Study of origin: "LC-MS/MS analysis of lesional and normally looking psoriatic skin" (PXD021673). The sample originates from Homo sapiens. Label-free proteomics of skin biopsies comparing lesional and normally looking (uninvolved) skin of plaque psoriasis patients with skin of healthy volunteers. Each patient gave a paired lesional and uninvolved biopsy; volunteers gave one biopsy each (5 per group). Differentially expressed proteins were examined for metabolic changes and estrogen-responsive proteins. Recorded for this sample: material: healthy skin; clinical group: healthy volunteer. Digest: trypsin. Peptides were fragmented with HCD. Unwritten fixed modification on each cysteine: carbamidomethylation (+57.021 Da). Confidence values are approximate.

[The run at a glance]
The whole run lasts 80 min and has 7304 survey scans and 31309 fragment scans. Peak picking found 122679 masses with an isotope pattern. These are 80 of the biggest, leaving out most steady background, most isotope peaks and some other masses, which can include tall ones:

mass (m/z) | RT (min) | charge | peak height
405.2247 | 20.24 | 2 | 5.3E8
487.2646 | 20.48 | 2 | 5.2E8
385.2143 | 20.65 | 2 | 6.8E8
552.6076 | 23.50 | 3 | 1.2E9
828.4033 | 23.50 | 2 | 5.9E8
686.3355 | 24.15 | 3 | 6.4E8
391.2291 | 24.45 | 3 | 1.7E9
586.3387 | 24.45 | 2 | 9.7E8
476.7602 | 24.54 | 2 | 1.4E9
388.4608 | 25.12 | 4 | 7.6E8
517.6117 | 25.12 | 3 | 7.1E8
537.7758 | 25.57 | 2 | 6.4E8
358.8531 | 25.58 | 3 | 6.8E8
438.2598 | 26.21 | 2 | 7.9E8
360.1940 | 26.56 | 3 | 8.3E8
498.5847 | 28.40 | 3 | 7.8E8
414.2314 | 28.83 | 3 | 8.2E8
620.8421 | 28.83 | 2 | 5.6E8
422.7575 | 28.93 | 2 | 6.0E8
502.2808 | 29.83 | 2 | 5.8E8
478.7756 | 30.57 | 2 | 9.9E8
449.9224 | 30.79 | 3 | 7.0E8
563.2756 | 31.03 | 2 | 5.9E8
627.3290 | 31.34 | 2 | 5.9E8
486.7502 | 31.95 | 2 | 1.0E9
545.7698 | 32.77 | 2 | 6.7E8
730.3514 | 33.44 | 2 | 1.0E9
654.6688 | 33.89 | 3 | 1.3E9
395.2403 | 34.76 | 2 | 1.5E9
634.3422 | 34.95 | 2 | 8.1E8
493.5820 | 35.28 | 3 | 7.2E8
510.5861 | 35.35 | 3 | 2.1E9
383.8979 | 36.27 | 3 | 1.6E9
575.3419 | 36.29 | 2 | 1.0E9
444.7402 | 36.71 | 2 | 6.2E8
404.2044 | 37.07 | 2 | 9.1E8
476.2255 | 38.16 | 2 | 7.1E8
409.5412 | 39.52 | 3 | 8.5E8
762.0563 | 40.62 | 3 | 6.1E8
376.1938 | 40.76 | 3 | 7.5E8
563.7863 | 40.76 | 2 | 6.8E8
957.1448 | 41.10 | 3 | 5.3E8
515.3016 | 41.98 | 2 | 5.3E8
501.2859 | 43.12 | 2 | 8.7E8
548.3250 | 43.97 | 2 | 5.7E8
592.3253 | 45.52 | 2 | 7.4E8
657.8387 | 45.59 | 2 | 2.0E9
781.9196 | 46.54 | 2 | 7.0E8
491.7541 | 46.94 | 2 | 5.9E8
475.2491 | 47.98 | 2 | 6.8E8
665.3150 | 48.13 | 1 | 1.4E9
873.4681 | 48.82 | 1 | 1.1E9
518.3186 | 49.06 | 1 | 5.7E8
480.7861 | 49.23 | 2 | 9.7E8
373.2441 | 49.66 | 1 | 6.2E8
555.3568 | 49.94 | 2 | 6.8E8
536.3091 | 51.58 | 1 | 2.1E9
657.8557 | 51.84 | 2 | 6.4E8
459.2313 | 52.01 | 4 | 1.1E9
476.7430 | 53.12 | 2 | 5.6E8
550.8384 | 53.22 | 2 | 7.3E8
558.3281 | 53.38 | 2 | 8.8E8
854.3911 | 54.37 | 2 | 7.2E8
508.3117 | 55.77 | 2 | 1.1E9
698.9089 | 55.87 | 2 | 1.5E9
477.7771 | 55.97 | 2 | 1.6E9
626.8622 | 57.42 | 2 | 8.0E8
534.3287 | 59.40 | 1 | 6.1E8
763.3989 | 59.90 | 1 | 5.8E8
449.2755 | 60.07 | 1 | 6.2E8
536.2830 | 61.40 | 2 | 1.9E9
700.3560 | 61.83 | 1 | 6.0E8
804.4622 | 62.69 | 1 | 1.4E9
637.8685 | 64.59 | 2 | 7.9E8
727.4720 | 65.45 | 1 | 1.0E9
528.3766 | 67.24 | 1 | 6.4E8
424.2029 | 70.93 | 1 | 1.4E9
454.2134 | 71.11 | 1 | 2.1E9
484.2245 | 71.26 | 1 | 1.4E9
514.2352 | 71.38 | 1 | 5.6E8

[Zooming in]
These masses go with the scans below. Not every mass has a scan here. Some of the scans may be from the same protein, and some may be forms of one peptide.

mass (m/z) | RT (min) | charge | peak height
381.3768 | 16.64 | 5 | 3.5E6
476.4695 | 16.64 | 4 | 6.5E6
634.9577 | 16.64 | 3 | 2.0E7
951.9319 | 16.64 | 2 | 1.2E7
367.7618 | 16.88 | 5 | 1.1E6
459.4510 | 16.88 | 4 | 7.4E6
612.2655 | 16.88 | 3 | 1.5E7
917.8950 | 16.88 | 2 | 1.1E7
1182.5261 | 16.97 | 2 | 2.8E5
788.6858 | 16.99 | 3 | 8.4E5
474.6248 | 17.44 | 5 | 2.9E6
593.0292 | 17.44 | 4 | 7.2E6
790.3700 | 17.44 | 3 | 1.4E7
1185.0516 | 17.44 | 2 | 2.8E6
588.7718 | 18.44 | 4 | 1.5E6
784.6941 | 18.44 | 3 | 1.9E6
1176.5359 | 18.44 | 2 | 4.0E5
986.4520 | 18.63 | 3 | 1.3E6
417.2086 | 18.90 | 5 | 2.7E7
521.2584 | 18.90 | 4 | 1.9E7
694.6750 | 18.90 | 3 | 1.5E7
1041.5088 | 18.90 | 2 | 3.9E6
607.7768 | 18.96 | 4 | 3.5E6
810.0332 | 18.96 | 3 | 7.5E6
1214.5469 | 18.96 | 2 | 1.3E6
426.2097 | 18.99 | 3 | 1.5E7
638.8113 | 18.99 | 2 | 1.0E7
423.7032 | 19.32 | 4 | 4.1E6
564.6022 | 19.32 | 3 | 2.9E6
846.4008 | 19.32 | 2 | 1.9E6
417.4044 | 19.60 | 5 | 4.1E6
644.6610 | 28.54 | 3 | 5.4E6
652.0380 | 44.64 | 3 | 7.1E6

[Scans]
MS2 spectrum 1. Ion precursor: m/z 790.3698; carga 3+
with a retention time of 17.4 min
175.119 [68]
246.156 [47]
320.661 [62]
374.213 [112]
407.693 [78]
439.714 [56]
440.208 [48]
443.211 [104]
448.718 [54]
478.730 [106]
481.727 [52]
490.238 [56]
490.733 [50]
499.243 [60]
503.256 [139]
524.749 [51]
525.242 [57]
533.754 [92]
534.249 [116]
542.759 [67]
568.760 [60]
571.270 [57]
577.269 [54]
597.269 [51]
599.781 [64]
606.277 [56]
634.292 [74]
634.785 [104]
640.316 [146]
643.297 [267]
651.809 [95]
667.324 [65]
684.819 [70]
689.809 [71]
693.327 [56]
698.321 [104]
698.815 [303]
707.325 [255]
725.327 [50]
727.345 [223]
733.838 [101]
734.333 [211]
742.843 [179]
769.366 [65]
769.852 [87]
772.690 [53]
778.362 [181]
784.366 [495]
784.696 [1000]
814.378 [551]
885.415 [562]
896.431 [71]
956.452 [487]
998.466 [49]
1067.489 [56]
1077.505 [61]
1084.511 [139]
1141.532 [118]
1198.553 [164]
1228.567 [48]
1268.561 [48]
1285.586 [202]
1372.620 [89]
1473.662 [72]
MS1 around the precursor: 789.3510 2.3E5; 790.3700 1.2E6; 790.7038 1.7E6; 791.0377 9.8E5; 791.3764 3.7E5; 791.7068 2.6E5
Peptide: QSGTRHTQTSSGGQAASSHEQAR
Confidence: firm
Annotated peaks: 175.119 is y1; 246.156 is y2; 320.661 is y5(2+); 374.213 is y3; 407.693 is y7(2+); 439.714 is b8-H2O(2+); 440.208 is b8-NH3(2+); 443.211 is y8(2+); 448.718 is b8(2+); 478.730 is y9(2+); 490.238 is b9-H2O(2+); 490.733 is b9-NH3(2+); 499.243 is b9(2+); 503.256 is y4; 533.754 is b10-H2O(2+); 534.249 is b10-NH3(2+); 542.759 is b10(2+); 571.270 is y11(2+); 577.269 is b11-H2O(2+); 599.781 is y12(2+); 606.277 is b12-NH3(2+); 634.292 is b13-H2O(2+); 634.785 is b13-NH3(2+); 640.316 is y5; 643.297 is b13(2+); 667.324 is b6; 698.321 is b14-H2O(2+); 698.815 is b14-NH3(2+); 707.325 is b14(2+); 727.345 is y6; 733.838 is b15-H2O(2+); 734.333 is b15-NH3(2+); 742.843 is b15(2+); 769.852 is b16-NH3(2+); 778.362 is b16(2+); 784.366 is precursor-H2O(3+); 784.696 is precursor-NH3(3+); 814.378 is y7; 885.415 is y8; 896.431 is b8; 956.452 is y9; 1067.489 is b10-NH3; 1077.505 is y21(2+); 1084.511 is b10; 1141.532 is y11; 1198.553 is y12; 1228.567 is b12; 1268.561 is b13-NH3; 1285.586 is b13; 1372.620 is y14; 1473.662 is y15

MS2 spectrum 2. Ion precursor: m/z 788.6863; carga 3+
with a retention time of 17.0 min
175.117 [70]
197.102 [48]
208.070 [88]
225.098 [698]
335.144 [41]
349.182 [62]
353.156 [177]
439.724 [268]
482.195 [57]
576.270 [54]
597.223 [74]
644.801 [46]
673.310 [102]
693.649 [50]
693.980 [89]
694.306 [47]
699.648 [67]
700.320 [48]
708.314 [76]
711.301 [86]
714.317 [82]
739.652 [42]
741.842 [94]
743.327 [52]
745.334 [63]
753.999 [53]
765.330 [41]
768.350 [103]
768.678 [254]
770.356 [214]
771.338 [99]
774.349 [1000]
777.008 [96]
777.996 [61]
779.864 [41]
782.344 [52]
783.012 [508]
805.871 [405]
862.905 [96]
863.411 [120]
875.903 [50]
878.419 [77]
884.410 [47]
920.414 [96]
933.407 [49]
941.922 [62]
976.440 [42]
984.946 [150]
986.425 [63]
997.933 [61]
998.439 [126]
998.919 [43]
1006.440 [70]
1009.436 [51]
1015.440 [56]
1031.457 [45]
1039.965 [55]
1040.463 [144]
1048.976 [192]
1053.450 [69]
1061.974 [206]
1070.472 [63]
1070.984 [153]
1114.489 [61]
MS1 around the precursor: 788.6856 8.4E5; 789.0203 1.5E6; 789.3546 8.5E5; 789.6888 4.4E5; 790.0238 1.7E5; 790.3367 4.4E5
Peptide: SHQEDR(cit)AGHGHSADSSRQSGTR
Confidence: good
Annotated peaks: 175.117 is y1; 197.102 is a2; 225.098 is b2; 335.144 is b3-H2O; 353.156 is b3; 439.724 is y8(2+); 482.195 is b4; 576.270 is y11(2+); 597.223 is b5; 644.801 is y12(2+); 673.310 is y13(2+); 741.842 is y14(2+); 770.356 is y15(2+); 783.012 is precursor-NH3(3+); 805.871 is y16(2+); 875.903 is y17-NH3(2+); 884.410 is y17(2+); 933.407 is y18-NH3(2+); 941.922 is y18(2+); 976.440 is y9-NH3; 997.933 is y19-NH3(2+); 998.439 is y19-NH3(2+)+i; 1006.440 is y19(2+); 1061.974 is y20-NH3(2+); 1070.472 is y20(2+)

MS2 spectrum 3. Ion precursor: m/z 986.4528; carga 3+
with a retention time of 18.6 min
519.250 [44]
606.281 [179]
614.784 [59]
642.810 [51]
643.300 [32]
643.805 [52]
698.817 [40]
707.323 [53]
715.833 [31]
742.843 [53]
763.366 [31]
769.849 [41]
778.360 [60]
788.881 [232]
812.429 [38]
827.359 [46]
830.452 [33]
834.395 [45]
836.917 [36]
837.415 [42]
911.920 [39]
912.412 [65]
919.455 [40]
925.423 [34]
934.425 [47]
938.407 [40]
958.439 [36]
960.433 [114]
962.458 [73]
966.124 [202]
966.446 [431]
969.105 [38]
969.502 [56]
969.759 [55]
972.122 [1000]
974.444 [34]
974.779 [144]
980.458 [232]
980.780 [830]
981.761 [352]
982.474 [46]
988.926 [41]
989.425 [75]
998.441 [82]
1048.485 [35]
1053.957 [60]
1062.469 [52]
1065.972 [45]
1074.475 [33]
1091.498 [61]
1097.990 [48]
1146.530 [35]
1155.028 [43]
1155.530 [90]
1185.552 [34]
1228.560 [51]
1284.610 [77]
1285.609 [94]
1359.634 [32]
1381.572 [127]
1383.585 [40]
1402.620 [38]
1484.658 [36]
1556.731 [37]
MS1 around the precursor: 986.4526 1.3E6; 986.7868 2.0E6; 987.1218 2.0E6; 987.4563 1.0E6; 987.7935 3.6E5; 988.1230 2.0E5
Peptide: QSGTRHTQTSSGGQAASSHEQAR(cit)SSAGER
Confidence: tentative
Annotated peaks: 519.250 is y5; 606.281 is y6; 614.784 is b12(2+); 643.300 is b13(2+); 698.817 is b14-NH3(2+); 707.323 is b14(2+); 742.843 is b15(2+); 763.366 is y7; 769.849 is b16-NH3(2+); 778.360 is b16(2+); 834.395 is y8; 962.458 is y9; 980.780 is precursor-NH3(3+); 998.441 is b20(2+); 1053.957 is b21-NH3(2+); 1062.469 is b21(2+); 1074.475 is y10-NH3; 1091.498 is y10; 1097.990 is b22(2+); 1228.560 is b12; 1402.620 is y13

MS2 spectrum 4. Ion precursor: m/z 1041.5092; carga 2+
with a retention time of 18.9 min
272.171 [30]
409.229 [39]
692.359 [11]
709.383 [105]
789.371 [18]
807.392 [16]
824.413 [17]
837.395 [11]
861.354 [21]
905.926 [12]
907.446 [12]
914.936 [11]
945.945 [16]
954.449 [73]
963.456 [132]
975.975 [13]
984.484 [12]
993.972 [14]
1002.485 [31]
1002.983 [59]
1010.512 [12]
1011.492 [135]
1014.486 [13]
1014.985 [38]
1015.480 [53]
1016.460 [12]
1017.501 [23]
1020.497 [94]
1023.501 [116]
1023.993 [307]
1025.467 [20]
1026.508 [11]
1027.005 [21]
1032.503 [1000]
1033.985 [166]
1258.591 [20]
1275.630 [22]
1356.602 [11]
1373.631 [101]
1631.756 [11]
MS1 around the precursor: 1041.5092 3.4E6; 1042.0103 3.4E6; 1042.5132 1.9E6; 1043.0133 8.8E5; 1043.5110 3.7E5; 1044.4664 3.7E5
Peptide: NHHGSAQEQLRDGSRHPR
Confidence: good
Annotated peaks: 272.171 is y2; 409.229 is y3; 692.359 is y6-NH3; 709.383 is y6; 807.392 is y7-NH3; 824.413 is y7; 837.395 is b15(2+); 861.354 is b8; 905.926 is b16(2+); 907.446 is y16-NH3(2+); 945.945 is b17-NH3(2+); 954.449 is b17(2+); 975.975 is y17-NH3(2+); 984.484 is y17(2+); 1032.503 is precursor-H2O(2+); 1258.591 is b11; 1356.602 is b12-NH3; 1373.631 is b12

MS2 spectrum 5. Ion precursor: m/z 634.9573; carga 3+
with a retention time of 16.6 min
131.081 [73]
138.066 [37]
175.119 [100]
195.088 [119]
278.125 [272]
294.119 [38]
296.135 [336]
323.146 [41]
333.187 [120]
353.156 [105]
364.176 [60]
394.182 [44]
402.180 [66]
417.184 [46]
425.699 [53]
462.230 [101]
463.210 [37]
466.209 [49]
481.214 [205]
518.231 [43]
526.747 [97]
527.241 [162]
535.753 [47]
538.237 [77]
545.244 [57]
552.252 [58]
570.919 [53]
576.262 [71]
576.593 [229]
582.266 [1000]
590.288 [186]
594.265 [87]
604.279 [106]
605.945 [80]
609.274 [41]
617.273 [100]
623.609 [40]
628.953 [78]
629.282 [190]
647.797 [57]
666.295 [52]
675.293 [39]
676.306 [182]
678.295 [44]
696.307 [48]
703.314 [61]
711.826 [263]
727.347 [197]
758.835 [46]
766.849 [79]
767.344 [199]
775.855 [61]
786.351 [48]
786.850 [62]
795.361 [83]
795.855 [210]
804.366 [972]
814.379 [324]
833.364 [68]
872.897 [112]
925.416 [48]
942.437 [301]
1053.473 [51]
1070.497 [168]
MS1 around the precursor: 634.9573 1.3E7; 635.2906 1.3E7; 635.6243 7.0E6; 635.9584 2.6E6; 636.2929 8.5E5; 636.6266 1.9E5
Peptide: SAHGQAGSHQQSHQESAR
Confidence: firm
Annotated peaks: 131.081 is a2; 175.119 is y1; 195.088 is internal HG; 278.125 is b3-H2O; 296.135 is b3; 323.146 is internal HGQ; 333.187 is y3; 353.156 is b4; 364.176 is y6(2+); 394.182 is internal HQQ; 417.184 is b9(2+); 462.230 is y4; 481.214 is b5; 526.747 is y9-H2O(2+); 527.241 is y9-NH3(2+); 535.753 is y9(2+); 545.244 is b11(2+); 552.252 is b6; 582.266 is y16(3+); 590.288 is y5; 604.279 is y10(2+); 605.945 is y17(3+); 609.274 is b7; 628.953 is precursor-H2O(3+); 629.282 is precursor-NH3(3+); 647.797 is y11(2+); 676.306 is y12(2+); 678.295 is b8-H2O; 696.307 is b8; 703.314 is y13-NH3(2+); 711.826 is y13(2+); 727.347 is y6; 766.849 is y14-H2O(2+); 767.344 is y14-NH3(2+); 775.855 is y14(2+); 795.361 is y15-H2O(2+); 795.855 is y15-NH3(2+); 804.366 is y15(2+); 814.379 is y7; 833.364 is b9; 872.897 is y16(2+); 925.416 is y8-NH3; 942.437 is y8; 1053.473 is y9-NH3; 1070.497 is y9

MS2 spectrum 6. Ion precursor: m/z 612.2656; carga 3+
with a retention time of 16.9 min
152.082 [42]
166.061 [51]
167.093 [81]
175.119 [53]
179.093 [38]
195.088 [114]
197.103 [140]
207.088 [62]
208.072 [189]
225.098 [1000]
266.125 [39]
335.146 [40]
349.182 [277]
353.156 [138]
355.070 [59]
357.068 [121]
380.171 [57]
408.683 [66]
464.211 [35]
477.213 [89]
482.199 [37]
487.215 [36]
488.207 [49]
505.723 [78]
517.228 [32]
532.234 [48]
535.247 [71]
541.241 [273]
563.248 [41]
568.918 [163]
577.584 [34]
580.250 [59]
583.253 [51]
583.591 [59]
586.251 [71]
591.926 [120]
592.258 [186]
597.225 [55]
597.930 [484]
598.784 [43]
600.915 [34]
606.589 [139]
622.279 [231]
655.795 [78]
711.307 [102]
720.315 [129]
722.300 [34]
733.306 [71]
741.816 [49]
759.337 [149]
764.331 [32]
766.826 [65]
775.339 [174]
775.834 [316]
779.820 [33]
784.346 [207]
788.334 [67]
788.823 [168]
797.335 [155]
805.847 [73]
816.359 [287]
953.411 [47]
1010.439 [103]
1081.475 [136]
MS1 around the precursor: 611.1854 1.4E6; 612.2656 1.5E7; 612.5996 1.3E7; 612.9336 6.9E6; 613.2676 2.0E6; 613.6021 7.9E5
Against scan 2, this peptide measures about 529.26 Da lighter. The peaks in common include scan 2's b2, b3, b4, b5 and y1. Shifted by that mass, divided by the ion's charge: scan 2's y12(2+) to 380.171 (y7(2+) here), y13(2+) to 408.683 (y8(2+) here), y14(2+) to 477.213 (y9(2+) here), y15(2+) to 505.723 (y10(2+) here), y16(2+) to 541.241 (y11(2+) here).
Peptide: SHQEDR(cit)AGHGHSADSSR
Confidence: good
Annotated peaks: 167.093 is internal GH-CO; 175.119 is y1; 195.088 is internal GH; 197.103 is a2; 207.088 is b2-H2O; 225.098 is b2; 266.125 is internal HQ; 335.146 is b3-H2O; 349.182 is y3; 353.156 is b3; 380.171 is y7(2+); 408.683 is y8(2+); 464.211 is y4; 477.213 is y9(2+); 482.199 is b4; 505.723 is y10(2+); 532.234 is y11-H2O(2+); 535.247 is y5; 541.241 is y11(2+); 583.253 is y16(3+); 583.591 is y16(3+)+i; 597.225 is b5; 606.589 is precursor-NH3(3+); 622.279 is y6; 733.306 is y14-NH3(2+); 741.816 is y14(2+); 759.337 is y7; 797.335 is y15-NH3(2+); 805.847 is y15(2+); 816.359 is y8; 953.411 is y9; 1010.439 is y10; 1081.475 is y11

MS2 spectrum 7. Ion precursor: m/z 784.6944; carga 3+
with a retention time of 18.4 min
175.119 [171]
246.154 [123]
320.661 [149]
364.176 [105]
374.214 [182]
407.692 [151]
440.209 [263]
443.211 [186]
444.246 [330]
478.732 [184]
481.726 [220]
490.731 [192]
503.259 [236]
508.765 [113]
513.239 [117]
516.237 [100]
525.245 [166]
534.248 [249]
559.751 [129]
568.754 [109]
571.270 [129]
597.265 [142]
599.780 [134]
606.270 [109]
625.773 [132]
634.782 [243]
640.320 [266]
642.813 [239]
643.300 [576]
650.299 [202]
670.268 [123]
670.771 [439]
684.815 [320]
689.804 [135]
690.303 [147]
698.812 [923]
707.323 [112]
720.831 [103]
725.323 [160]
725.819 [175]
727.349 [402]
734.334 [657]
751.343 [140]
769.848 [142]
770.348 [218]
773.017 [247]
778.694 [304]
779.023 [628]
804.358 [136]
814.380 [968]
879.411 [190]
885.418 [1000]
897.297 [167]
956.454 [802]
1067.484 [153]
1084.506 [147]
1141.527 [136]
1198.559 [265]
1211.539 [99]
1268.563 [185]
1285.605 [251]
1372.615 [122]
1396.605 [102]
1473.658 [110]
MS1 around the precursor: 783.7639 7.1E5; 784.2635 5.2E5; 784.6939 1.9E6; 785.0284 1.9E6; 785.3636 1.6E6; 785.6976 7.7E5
Relative to scan 1, this peptide measures about 17.03 Da lighter. Shared peaks include that scan's y9, y9(2+), y11, y11(2+), y12, y12(2+), y14 and y15. Moved by the same mass, divided by the ion's charge: that scan's b6 to 650.299, b8 to 879.411, b8(2+) to 440.209, b9(2+) to 490.731, b10 to 1067.484.
Peptide: (pyro)-QSGTRHTQTSSGGQAASSHEQAR
Confidence: firm
Annotated peaks: 175.119 is y1; 246.154 is y2; 320.661 is y5(2+); 364.176 is y6(2+); 374.214 is y3; 407.692 is y7(2+); 440.209 is b8(2+); 443.211 is y8(2+); 478.732 is y9(2+); 481.726 is b9-H2O(2+); 490.731 is b9(2+); 503.259 is y4; 513.239 is b5; 525.245 is b10-H2O(2+); 534.248 is b10(2+); 568.754 is b11-H2O(2+); 571.270 is y11(2+); 597.265 is b12-H2O(2+); 599.780 is y12(2+); 606.270 is b12(2+); 625.773 is b13-H2O(2+); 634.782 is b13(2+); 640.320 is y5; 643.300 is y13(2+); 650.299 is b6; 689.804 is b14-H2O(2+); 690.303 is b14-NH3(2+); 698.812 is b14(2+); 725.323 is b15-H2O(2+); 725.819 is b15-NH3(2+); 727.349 is y6; 734.334 is b15(2+); 751.343 is b7; 769.848 is b16(2+); 770.348 is b16(2+)+i; 778.694 is precursor-H2O(3+); 779.023 is precursor-NH3(3+); 804.358 is b17-H2O(2+); 814.380 is y7; 879.411 is b8; 885.418 is y8; 956.454 is y9; 1067.484 is b10; 1084.506 is y10; 1141.527 is y11; 1198.559 is y12; 1211.539 is b12; 1268.563 is b13; 1285.605 is y13; 1372.615 is y14; 1396.605 is b14; 1473.658 is y15

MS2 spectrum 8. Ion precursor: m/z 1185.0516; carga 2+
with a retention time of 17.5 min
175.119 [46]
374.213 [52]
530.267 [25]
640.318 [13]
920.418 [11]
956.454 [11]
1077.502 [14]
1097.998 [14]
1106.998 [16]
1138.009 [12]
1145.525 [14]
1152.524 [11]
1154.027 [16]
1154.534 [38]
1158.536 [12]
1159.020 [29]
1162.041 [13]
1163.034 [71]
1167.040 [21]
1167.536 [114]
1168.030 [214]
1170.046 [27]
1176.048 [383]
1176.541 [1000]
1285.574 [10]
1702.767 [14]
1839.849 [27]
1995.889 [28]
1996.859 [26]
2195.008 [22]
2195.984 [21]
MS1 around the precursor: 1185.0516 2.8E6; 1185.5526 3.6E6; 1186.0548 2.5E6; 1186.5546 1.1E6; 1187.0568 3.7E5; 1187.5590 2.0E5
The same neutral mass as scan 1, in a different charge state and at about the same time. Recurring here: scan 1's b13, y1, y3, y5, y9 and y21(2+).
Peptide: QSGTRHTQTSSGGQAASSHEQAR
Confidence: good
Annotated peaks: 175.119 is y1; 374.213 is y3; 530.267 is b5; 640.318 is y5; 920.418 is y18(2+); 956.454 is y9; 1077.502 is y21(2+); 1097.998 is b22(2+); 1154.534 is b11-NH3; 1176.048 is precursor-H2O(2+); 1176.541 is precursor-NH3(2+); 1285.574 is b13; 1702.767 is y17; 1839.849 is y18; 1995.889 is b20; 2195.008 is b22

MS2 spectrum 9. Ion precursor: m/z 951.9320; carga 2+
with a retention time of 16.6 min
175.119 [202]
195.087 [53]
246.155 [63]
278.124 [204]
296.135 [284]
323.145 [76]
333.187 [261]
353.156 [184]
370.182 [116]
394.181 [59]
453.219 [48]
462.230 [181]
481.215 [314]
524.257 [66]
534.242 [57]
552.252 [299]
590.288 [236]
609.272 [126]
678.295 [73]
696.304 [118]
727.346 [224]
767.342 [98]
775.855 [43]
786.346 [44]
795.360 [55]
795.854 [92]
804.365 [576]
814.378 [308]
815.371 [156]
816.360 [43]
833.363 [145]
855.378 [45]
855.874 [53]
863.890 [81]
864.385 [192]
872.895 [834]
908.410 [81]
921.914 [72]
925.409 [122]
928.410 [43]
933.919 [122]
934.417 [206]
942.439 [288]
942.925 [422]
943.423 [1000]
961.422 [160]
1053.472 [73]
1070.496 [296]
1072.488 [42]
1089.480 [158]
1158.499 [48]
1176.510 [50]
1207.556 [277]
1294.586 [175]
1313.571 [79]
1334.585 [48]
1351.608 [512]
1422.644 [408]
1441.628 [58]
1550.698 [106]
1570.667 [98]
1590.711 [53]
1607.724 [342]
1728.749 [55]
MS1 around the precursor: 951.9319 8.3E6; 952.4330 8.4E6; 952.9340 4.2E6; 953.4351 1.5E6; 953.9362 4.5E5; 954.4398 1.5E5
Same neutral mass as scan 5, at another charge and at about the same time. Shared peaks include scan 5's y5, y6, y7, y8, y9, y14(2+), y15(2+) and y16(2+).
Peptide: SAHGQAGSHQQSHQESAR
Confidence: firm
Annotated peaks: 175.119 is y1; 195.087 is internal HG; 246.155 is y2; 278.124 is b3-H2O; 296.135 is b3; 323.145 is internal HGQ; 333.187 is y3; 353.156 is b4; 394.181 is internal HQQ; 453.219 is a5; 462.230 is y4; 481.215 is b5; 524.257 is a6; 534.242 is b6-H2O; 552.252 is b6; 590.288 is y5; 609.272 is b7; 678.295 is b8-H2O; 696.304 is b8; 727.346 is y6; 767.342 is y14-NH3(2+); 775.855 is y14(2+); 795.360 is y15-H2O(2+); 795.854 is y15-NH3(2+); 804.365 is y15(2+); 814.378 is y7; 833.363 is b9; 855.874 is b17-H2O(2+); 863.890 is y16-H2O(2+); 864.385 is y16-NH3(2+); 872.895 is y16(2+); 908.410 is y17(2+); 925.409 is y8-NH3; 942.439 is y8; 942.925 is precursor-H2O(2+); 943.423 is precursor-NH3(2+); 961.422 is b10; 1053.472 is y9-NH3; 1070.496 is y9; 1089.480 is b11; 1158.499 is b12-H2O; 1176.510 is b12; 1207.556 is y10; 1294.586 is y11; 1313.571 is b13; 1334.585 is y12-NH3; 1351.608 is y12; 1422.644 is y13; 1441.628 is b14; 1550.698 is y14; 1570.667 is b15; 1590.711 is y15-NH3; 1607.724 is y15; 1728.749 is b17

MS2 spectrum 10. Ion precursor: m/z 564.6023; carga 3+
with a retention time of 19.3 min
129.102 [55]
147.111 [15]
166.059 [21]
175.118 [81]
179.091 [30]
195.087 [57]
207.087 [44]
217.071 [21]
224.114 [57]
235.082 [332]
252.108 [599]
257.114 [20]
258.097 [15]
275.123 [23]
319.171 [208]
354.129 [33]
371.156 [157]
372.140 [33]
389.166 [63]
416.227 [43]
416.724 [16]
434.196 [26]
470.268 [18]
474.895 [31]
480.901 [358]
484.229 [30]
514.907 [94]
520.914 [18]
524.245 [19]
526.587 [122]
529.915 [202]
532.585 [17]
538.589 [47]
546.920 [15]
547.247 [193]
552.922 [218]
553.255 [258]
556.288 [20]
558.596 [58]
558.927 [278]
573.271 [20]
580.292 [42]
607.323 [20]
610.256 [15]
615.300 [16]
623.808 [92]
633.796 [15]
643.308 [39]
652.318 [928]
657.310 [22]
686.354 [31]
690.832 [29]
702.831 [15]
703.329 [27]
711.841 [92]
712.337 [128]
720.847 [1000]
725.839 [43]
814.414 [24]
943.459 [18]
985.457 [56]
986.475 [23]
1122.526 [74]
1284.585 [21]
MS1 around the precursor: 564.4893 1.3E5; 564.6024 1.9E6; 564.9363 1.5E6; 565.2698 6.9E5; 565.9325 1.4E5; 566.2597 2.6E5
Peptide: NHHGSAQEQLRDGSR
Confidence: firm
Annotated peaks: 175.118 is y1; 195.087 is b3(2+); 224.114 is a2; 235.082 is b2-NH3; 252.108 is b2; 275.123 is internal HH; 319.171 is y3; 371.156 is b3-H2O; 372.140 is b3-NH3; 389.166 is b3; 416.227 is y7(2+); 434.196 is y4; 480.901 is y13(3+); 526.587 is y14(3+); 558.596 is precursor-H2O(3+); 558.927 is precursor-NH3(3+); 573.271 is y5-NH3; 580.292 is y10(2+); 615.300 is y11-NH3(2+); 623.808 is y11(2+); 643.308 is y12-H2O(2+); 652.318 is y12(2+); 686.354 is y6-NH3; 711.841 is y13-H2O(2+); 712.337 is y13-NH3(2+); 720.847 is y13(2+); 814.414 is y7-NH3; 943.459 is y8-NH3

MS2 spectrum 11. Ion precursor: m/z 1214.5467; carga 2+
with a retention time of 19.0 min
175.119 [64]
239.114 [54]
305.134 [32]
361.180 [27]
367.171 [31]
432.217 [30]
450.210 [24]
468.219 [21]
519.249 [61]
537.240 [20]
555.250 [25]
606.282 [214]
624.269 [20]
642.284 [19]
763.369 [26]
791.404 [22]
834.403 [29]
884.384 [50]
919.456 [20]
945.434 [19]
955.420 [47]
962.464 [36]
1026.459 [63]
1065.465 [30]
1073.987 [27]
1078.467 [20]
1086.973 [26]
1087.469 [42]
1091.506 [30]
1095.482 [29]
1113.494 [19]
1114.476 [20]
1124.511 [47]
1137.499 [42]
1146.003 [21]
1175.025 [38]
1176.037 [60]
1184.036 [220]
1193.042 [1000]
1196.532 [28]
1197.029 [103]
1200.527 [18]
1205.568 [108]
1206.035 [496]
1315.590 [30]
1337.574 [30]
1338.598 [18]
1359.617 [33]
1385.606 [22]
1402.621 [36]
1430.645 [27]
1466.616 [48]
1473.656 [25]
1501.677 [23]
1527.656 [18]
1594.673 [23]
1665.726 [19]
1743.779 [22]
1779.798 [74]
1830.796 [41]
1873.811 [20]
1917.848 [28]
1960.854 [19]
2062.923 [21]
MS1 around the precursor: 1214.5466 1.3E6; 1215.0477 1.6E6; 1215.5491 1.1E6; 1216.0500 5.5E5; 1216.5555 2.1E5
Peptide: HTQTSSGGQAASSHEQAR(cit)SSAGER
Confidence: good
Annotated peaks: 175.119 is y1; 239.114 is b2; 361.180 is y3; 367.171 is b3; 432.217 is y4; 450.210 is b4-H2O; 468.219 is b4; 519.249 is y5; 537.240 is b5-H2O; 555.250 is b5; 606.282 is y6; 624.269 is b6-H2O; 642.284 is b6; 763.369 is y7; 834.403 is y8; 884.384 is b9; 945.434 is y9-NH3; 955.420 is b10; 962.464 is y9; 1026.459 is b11; 1086.973 is y22-NH3(2+); 1087.469 is y22-NH3(2+)+i; 1091.506 is y10; 1095.482 is y22(2+); 1113.494 is b12; 1137.499 is y23-NH3(2+); 1146.003 is y23(2+); 1200.527 is b13; 1206.035 is precursor-NH3(2+); 1315.590 is y12; 1337.574 is b14; 1385.606 is y13-NH3; 1402.621 is y13; 1466.616 is b15; 1473.656 is y14; 1527.656 is y15-NH3; 1594.673 is b16; 1665.726 is b17; 1873.811 is y19; 1960.854 is y20

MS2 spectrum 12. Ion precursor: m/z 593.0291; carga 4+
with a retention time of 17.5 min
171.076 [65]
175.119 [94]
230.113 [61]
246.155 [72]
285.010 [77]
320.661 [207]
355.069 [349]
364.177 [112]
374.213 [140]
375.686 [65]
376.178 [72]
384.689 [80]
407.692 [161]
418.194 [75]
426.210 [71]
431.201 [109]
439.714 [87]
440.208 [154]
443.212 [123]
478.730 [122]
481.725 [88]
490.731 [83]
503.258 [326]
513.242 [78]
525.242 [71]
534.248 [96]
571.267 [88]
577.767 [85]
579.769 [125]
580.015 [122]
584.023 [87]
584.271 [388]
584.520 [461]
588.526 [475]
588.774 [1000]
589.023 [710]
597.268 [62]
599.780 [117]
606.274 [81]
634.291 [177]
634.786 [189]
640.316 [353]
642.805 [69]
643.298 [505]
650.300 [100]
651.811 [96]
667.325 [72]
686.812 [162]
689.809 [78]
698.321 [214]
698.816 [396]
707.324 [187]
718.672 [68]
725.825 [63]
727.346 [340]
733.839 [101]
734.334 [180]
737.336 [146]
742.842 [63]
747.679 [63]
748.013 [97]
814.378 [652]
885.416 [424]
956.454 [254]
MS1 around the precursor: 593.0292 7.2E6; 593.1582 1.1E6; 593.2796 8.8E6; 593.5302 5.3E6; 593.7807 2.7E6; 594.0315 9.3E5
Same neutral mass as scan 1, at another charge and at about the same time. Shared peaks include that scan's y7, y7(2+), y8, y8(2+), y9, y9(2+), y11(2+) and y12(2+).
Peptide: QSGTRHTQTSSGGQAASSHEQAR
Confidence: firm
Annotated peaks: 175.119 is y1; 230.113 is internal TQ; 246.155 is y2; 320.661 is y5(2+); 364.177 is y6(2+); 374.213 is y3; 375.686 is b7-H2O(2+); 376.178 is b7-NH3(2+); 384.689 is b7(2+); 407.692 is y7(2+); 418.194 is internal TQTS; 439.714 is b8-H2O(2+); 440.208 is b8-NH3(2+); 443.212 is y8(2+); 478.730 is y9(2+); 490.731 is b9-NH3(2+); 503.258 is y4; 513.242 is b5-NH3; 534.248 is b10-NH3(2+); 571.267 is y11(2+); 577.767 is b11-NH3(2+); 588.526 is precursor-H2O(4+); 588.774 is precursor-NH3(4+); 589.023 is precursor-NH3(4+)+i; 599.780 is y12(2+); 606.274 is b12-NH3(2+); 634.291 is b13-H2O(2+); 634.786 is b13-NH3(2+); 640.316 is y5; 643.298 is b13(2+); 650.300 is b6-NH3; 667.325 is b6; 686.812 is y14(2+); 698.321 is b14-H2O(2+); 698.816 is b14-NH3(2+); 707.324 is b14(2+); 718.672 is y21(3+); 727.346 is y6; 733.839 is b15-H2O(2+); 734.334 is b15-NH3(2+); 737.336 is y15(2+); 742.842 is b15(2+); 747.679 is y22(3+); 748.013 is y22(3+)+i; 814.378 is y7; 885.416 is y8; 956.454 is y9

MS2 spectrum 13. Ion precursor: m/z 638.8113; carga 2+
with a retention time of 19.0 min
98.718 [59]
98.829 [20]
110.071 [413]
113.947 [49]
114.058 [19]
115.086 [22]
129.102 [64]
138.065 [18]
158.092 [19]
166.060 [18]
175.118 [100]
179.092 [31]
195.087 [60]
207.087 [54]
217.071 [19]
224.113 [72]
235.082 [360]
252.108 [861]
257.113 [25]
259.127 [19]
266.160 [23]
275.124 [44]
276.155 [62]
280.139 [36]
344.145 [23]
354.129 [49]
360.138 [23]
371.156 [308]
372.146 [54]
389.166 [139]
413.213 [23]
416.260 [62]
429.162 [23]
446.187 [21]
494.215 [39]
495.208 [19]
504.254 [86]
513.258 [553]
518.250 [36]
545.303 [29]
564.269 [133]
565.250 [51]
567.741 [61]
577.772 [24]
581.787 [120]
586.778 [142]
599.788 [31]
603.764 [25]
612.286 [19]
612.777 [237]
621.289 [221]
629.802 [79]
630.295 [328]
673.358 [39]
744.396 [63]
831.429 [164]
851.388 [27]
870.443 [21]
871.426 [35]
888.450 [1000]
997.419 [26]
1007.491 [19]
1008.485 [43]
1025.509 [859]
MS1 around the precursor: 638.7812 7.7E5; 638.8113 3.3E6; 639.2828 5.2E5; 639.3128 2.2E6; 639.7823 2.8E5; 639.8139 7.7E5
Relative to scan 10, this peptide measures about 415.18 Da lighter. Shared peaks include that scan's b2, b3 and y1. Moved by the same mass, divided by the ion's charge: that scan's y13(2+) to 513.258 (y9(2+) here).
Peptide: NHHGSAQEQLR
Confidence: firm
Annotated peaks: 110.071 is imm H; 158.092 is y1-NH3; 175.118 is y1; 195.087 is internal HG; 224.113 is a2; 235.082 is b2-NH3; 252.108 is b2; 275.124 is internal HH; 371.156 is b3-H2O; 389.166 is b3; 416.260 is y3; 429.162 is b4-NH3; 446.187 is b4; 495.208 is b9(2+); 504.254 is y9-H2O(2+); 513.258 is y9(2+); 545.303 is y4; 581.787 is y10(2+); 629.802 is precursor-H2O(2+); 630.295 is precursor-NH3(2+); 673.358 is y5; 744.396 is y6; 831.429 is y7; 870.443 is y8-H2O; 871.426 is y8-NH3; 888.450 is y8; 1007.491 is y9-H2O; 1008.485 is y9-NH3; 1025.509 is y9

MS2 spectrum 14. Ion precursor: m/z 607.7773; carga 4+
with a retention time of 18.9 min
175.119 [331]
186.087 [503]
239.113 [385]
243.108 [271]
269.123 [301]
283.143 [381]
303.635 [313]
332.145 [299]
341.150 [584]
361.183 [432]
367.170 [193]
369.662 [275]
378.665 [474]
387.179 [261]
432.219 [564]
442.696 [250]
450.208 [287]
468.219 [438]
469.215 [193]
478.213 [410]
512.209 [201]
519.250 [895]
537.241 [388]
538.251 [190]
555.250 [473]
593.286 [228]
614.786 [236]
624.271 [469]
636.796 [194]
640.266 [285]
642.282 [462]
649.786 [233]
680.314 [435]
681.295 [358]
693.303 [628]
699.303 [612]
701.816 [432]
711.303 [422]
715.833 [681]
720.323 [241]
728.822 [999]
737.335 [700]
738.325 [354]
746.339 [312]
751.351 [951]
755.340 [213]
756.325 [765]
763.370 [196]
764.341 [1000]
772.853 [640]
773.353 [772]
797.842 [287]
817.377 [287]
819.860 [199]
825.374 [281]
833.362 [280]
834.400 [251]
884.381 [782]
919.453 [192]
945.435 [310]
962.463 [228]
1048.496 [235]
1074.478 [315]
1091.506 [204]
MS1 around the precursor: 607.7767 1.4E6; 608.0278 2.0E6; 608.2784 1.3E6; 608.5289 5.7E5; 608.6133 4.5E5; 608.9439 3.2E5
The same neutral mass as scan 11, in a different charge state and at about the same time. Recurring here: that scan's y1, y3, y4, y5, y7, y8, y9 and y10.
Peptide: HTQTSSGGQAASSHEQAR(cit)SSAGER
Confidence: good
Annotated peaks: 175.119 is y1; 186.087 is internal GQ; 239.113 is b2; 243.108 is internal GGQ; 269.123 is b5-H2O(2+); 341.150 is b7-H2O(2+); 361.183 is y3; 367.170 is b3; 369.662 is b8-H2O(2+); 378.665 is b8(2+); 432.219 is y4; 442.696 is b9(2+); 450.208 is b4-H2O; 468.219 is b4; 478.213 is b10(2+); 519.250 is y5; 537.241 is b5-H2O; 555.250 is b5; 614.786 is y11(2+); 624.271 is b6-H2O; 642.282 is b6; 649.786 is y12-NH3(2+); 681.295 is b7-H2O; 693.303 is y13-NH3(2+); 699.303 is b7; 701.816 is y13(2+); 728.822 is y14-NH3(2+); 737.335 is y14(2+); 746.339 is y7-NH3; 756.325 is b8; 763.370 is y7; 764.341 is y23(3+); 772.853 is y15(2+); 773.353 is y15(2+)+i; 797.842 is b16(2+); 817.377 is y8-NH3; 833.362 is b17(2+); 834.400 is y8; 884.381 is b9; 945.435 is y9-NH3; 962.463 is y9; 1074.478 is y10-NH3; 1091.506 is y10

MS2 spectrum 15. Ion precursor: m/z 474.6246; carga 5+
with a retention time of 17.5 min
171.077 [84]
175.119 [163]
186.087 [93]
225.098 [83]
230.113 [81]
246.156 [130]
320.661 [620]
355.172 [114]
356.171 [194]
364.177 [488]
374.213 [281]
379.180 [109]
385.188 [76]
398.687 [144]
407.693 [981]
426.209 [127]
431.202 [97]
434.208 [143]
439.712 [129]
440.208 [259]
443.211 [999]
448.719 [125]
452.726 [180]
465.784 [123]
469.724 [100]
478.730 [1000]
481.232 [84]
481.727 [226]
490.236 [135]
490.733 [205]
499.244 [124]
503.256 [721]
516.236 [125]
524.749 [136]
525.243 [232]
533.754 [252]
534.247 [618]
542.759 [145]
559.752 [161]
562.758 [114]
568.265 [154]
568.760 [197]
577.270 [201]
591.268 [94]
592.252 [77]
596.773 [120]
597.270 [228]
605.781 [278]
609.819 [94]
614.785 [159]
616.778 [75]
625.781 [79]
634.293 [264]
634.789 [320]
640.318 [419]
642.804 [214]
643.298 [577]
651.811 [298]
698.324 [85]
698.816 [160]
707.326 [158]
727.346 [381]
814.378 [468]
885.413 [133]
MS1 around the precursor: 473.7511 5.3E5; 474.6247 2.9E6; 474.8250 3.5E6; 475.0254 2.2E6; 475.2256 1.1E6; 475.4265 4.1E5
Same neutral mass as scan 12, at another charge and at about the same time. The peaks in common include that scan's y5(2+), y6, y6(2+), y7, y7(2+), y8, y8(2+) and y9(2+).
Peptide: QSGTRHTQTSSGGQAASSHEQAR
Confidence: firm
Annotated peaks: 175.119 is y1; 186.087 is internal GQ; 225.098 is internal SH; 230.113 is internal TQ; 246.156 is y2; 320.661 is y5(2+); 355.172 is y6-H2O(2+); 364.177 is y6(2+); 374.213 is y3; 398.687 is y7-H2O(2+); 407.693 is y7(2+); 434.208 is y8-H2O(2+); 439.712 is b8-H2O(2+); 440.208 is b8-NH3(2+); 443.211 is y8(2+); 448.719 is b8(2+); 469.724 is y9-H2O(2+); 478.730 is y9(2+); 490.236 is b9-H2O(2+); 490.733 is b9-NH3(2+); 499.244 is b9(2+); 503.256 is y4; 533.754 is b10-H2O(2+); 534.247 is b10-NH3(2+); 542.759 is b10(2+); 562.758 is y11-NH3(2+); 568.265 is y17(3+); 577.270 is b18(3+); 591.268 is y12-NH3(2+); 605.781 is b12-H2O(2+); 614.785 is b12(2+); 634.293 is b13-H2O(2+); 634.789 is b13-NH3(2+); 640.318 is y5; 643.298 is b13(2+); 698.324 is b14-H2O(2+); 698.816 is b14-NH3(2+); 707.326 is b14(2+); 727.346 is y6; 814.378 is y7; 885.413 is y8

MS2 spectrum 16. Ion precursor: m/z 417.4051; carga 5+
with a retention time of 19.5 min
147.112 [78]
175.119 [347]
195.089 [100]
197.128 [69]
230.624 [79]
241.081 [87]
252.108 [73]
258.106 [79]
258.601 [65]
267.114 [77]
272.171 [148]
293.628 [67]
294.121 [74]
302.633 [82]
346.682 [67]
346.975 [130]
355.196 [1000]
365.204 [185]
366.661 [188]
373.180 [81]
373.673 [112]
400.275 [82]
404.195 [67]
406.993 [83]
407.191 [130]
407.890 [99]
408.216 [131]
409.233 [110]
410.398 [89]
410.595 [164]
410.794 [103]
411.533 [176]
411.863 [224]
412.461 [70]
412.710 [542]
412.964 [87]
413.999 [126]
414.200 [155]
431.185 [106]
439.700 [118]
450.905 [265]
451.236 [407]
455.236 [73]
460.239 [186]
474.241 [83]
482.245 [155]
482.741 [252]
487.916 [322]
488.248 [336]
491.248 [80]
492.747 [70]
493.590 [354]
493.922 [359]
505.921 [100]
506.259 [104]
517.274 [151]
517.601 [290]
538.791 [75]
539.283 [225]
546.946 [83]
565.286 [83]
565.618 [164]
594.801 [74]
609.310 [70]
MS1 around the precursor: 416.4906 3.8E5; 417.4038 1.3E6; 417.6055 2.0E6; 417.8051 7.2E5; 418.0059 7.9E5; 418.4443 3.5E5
Against scan 10, this peptide measures about 391.20 Da heavier. The peaks in common include that scan's b2, b3(2+) and y1.
Peptide: NHHGSAQEQLR(cit)DGSRHPR
Confidence: tentative
Alternative assignments: NHHGSAQEQ(deam)LRDGSRHPR, speculative
Annotated peaks for the first candidate: 175.119 is y1; 195.089 is b3(2+); 252.108 is b2; 258.106 is b5-H2O(2+); 258.601 is b5-NH3(2+); 267.114 is b5(2+); 272.171 is y2; 293.628 is b6-H2O(2+); 294.121 is b6-NH3(2+); 302.633 is b6(2+); 346.682 is y6-NH3(2+); 355.196 is y6(2+); 366.661 is b7(2+); 404.195 is y7-NH3(2+); 408.216 is y10(3+); 409.233 is y3; 412.710 is y7(2+); 413.999 is precursor-NH3(5+); 414.200 is precursor-NH3(5+)+i; 431.185 is b8(2+); 451.236 is y11(3+); 482.245 is y8-H2O(2+); 482.741 is y8-NH3(2+); 491.248 is y8(2+); 493.922 is y12(3+); 517.601 is y13(3+); 538.791 is y9-H2O(2+); 539.283 is y9-NH3(2+); 565.618 is y15(3+)

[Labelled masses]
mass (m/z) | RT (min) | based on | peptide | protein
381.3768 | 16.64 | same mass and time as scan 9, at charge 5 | SAHGQAGSHQQSHQESAR | FLG
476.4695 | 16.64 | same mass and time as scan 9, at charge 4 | SAHGQAGSHQQSHQESAR | FLG
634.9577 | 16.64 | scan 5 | SAHGQAGSHQQSHQESAR | FLG
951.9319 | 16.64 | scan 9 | SAHGQAGSHQQSHQESAR | FLG
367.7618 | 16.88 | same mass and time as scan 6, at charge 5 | SHQEDR(cit)AGHGHSADSSR | FLG
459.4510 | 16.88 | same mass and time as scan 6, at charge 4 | SHQEDR(cit)AGHGHSADSSR | FLG
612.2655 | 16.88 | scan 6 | SHQEDR(cit)AGHGHSADSSR | FLG
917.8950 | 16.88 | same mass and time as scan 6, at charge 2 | SHQEDR(cit)AGHGHSADSSR | FLG
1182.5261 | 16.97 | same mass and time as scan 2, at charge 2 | SHQEDR(cit)AGHGHSADSSRQSGTR | FLG
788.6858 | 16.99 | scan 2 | SHQEDR(cit)AGHGHSADSSRQSGTR | FLG
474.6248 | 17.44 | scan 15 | QSGTRHTQTSSGGQAASSHEQAR | FLG
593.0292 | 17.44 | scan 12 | QSGTRHTQTSSGGQAASSHEQAR | FLG
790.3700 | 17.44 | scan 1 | QSGTRHTQTSSGGQAASSHEQAR | FLG
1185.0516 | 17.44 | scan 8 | QSGTRHTQTSSGGQAASSHEQAR | FLG
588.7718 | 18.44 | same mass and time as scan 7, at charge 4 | (pyro)-QSGTRHTQTSSGGQAASSHEQAR | FLG
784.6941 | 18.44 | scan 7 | (pyro)-QSGTRHTQTSSGGQAASSHEQAR | FLG
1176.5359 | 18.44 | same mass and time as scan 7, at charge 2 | (pyro)-QSGTRHTQTSSGGQAASSHEQAR | FLG
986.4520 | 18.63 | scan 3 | QSGTRHTQTSSGGQAASSHEQAR(cit)SSAGER (only a guess) | FLG, if the peptide is right
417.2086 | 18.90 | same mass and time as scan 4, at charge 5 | NHHGSAQEQLRDGSRHPR | FLG
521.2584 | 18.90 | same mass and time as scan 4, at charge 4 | NHHGSAQEQLRDGSRHPR | FLG
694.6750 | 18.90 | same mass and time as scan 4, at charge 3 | NHHGSAQEQLRDGSRHPR | FLG
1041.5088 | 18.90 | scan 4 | NHHGSAQEQLRDGSRHPR | FLG
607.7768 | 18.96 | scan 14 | HTQTSSGGQAASSHEQAR(cit)SSAGER | FLG
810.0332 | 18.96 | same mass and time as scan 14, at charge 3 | HTQTSSGGQAASSHEQAR(cit)SSAGER | FLG
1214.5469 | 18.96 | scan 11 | HTQTSSGGQAASSHEQAR(cit)SSAGER | FLG
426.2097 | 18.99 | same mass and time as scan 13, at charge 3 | NHHGSAQEQLR | FLG
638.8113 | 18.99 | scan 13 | NHHGSAQEQLR | FLG
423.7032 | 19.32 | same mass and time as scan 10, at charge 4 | NHHGSAQEQLRDGSR | FLG
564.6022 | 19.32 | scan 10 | NHHGSAQEQLRDGSR | FLG
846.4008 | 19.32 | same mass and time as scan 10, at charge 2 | NHHGSAQEQLRDGSR | FLG
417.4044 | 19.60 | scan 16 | NHHGSAQEQLR(cit)DGSRHPR (uncertain) | FLG, if the peptide is right
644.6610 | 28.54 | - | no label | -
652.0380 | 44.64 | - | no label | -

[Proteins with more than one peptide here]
- Scans 1, 2, 4, 5, 6, 7, 8, 9, 10, 11, 12, 13, 14 and 15: 8 peptides of Filaggrin (FLG, P20930). These scans cover residues 2590-2653 and 2708-2725 of its 4061 residues. Scans 3 and 16 may belong here too.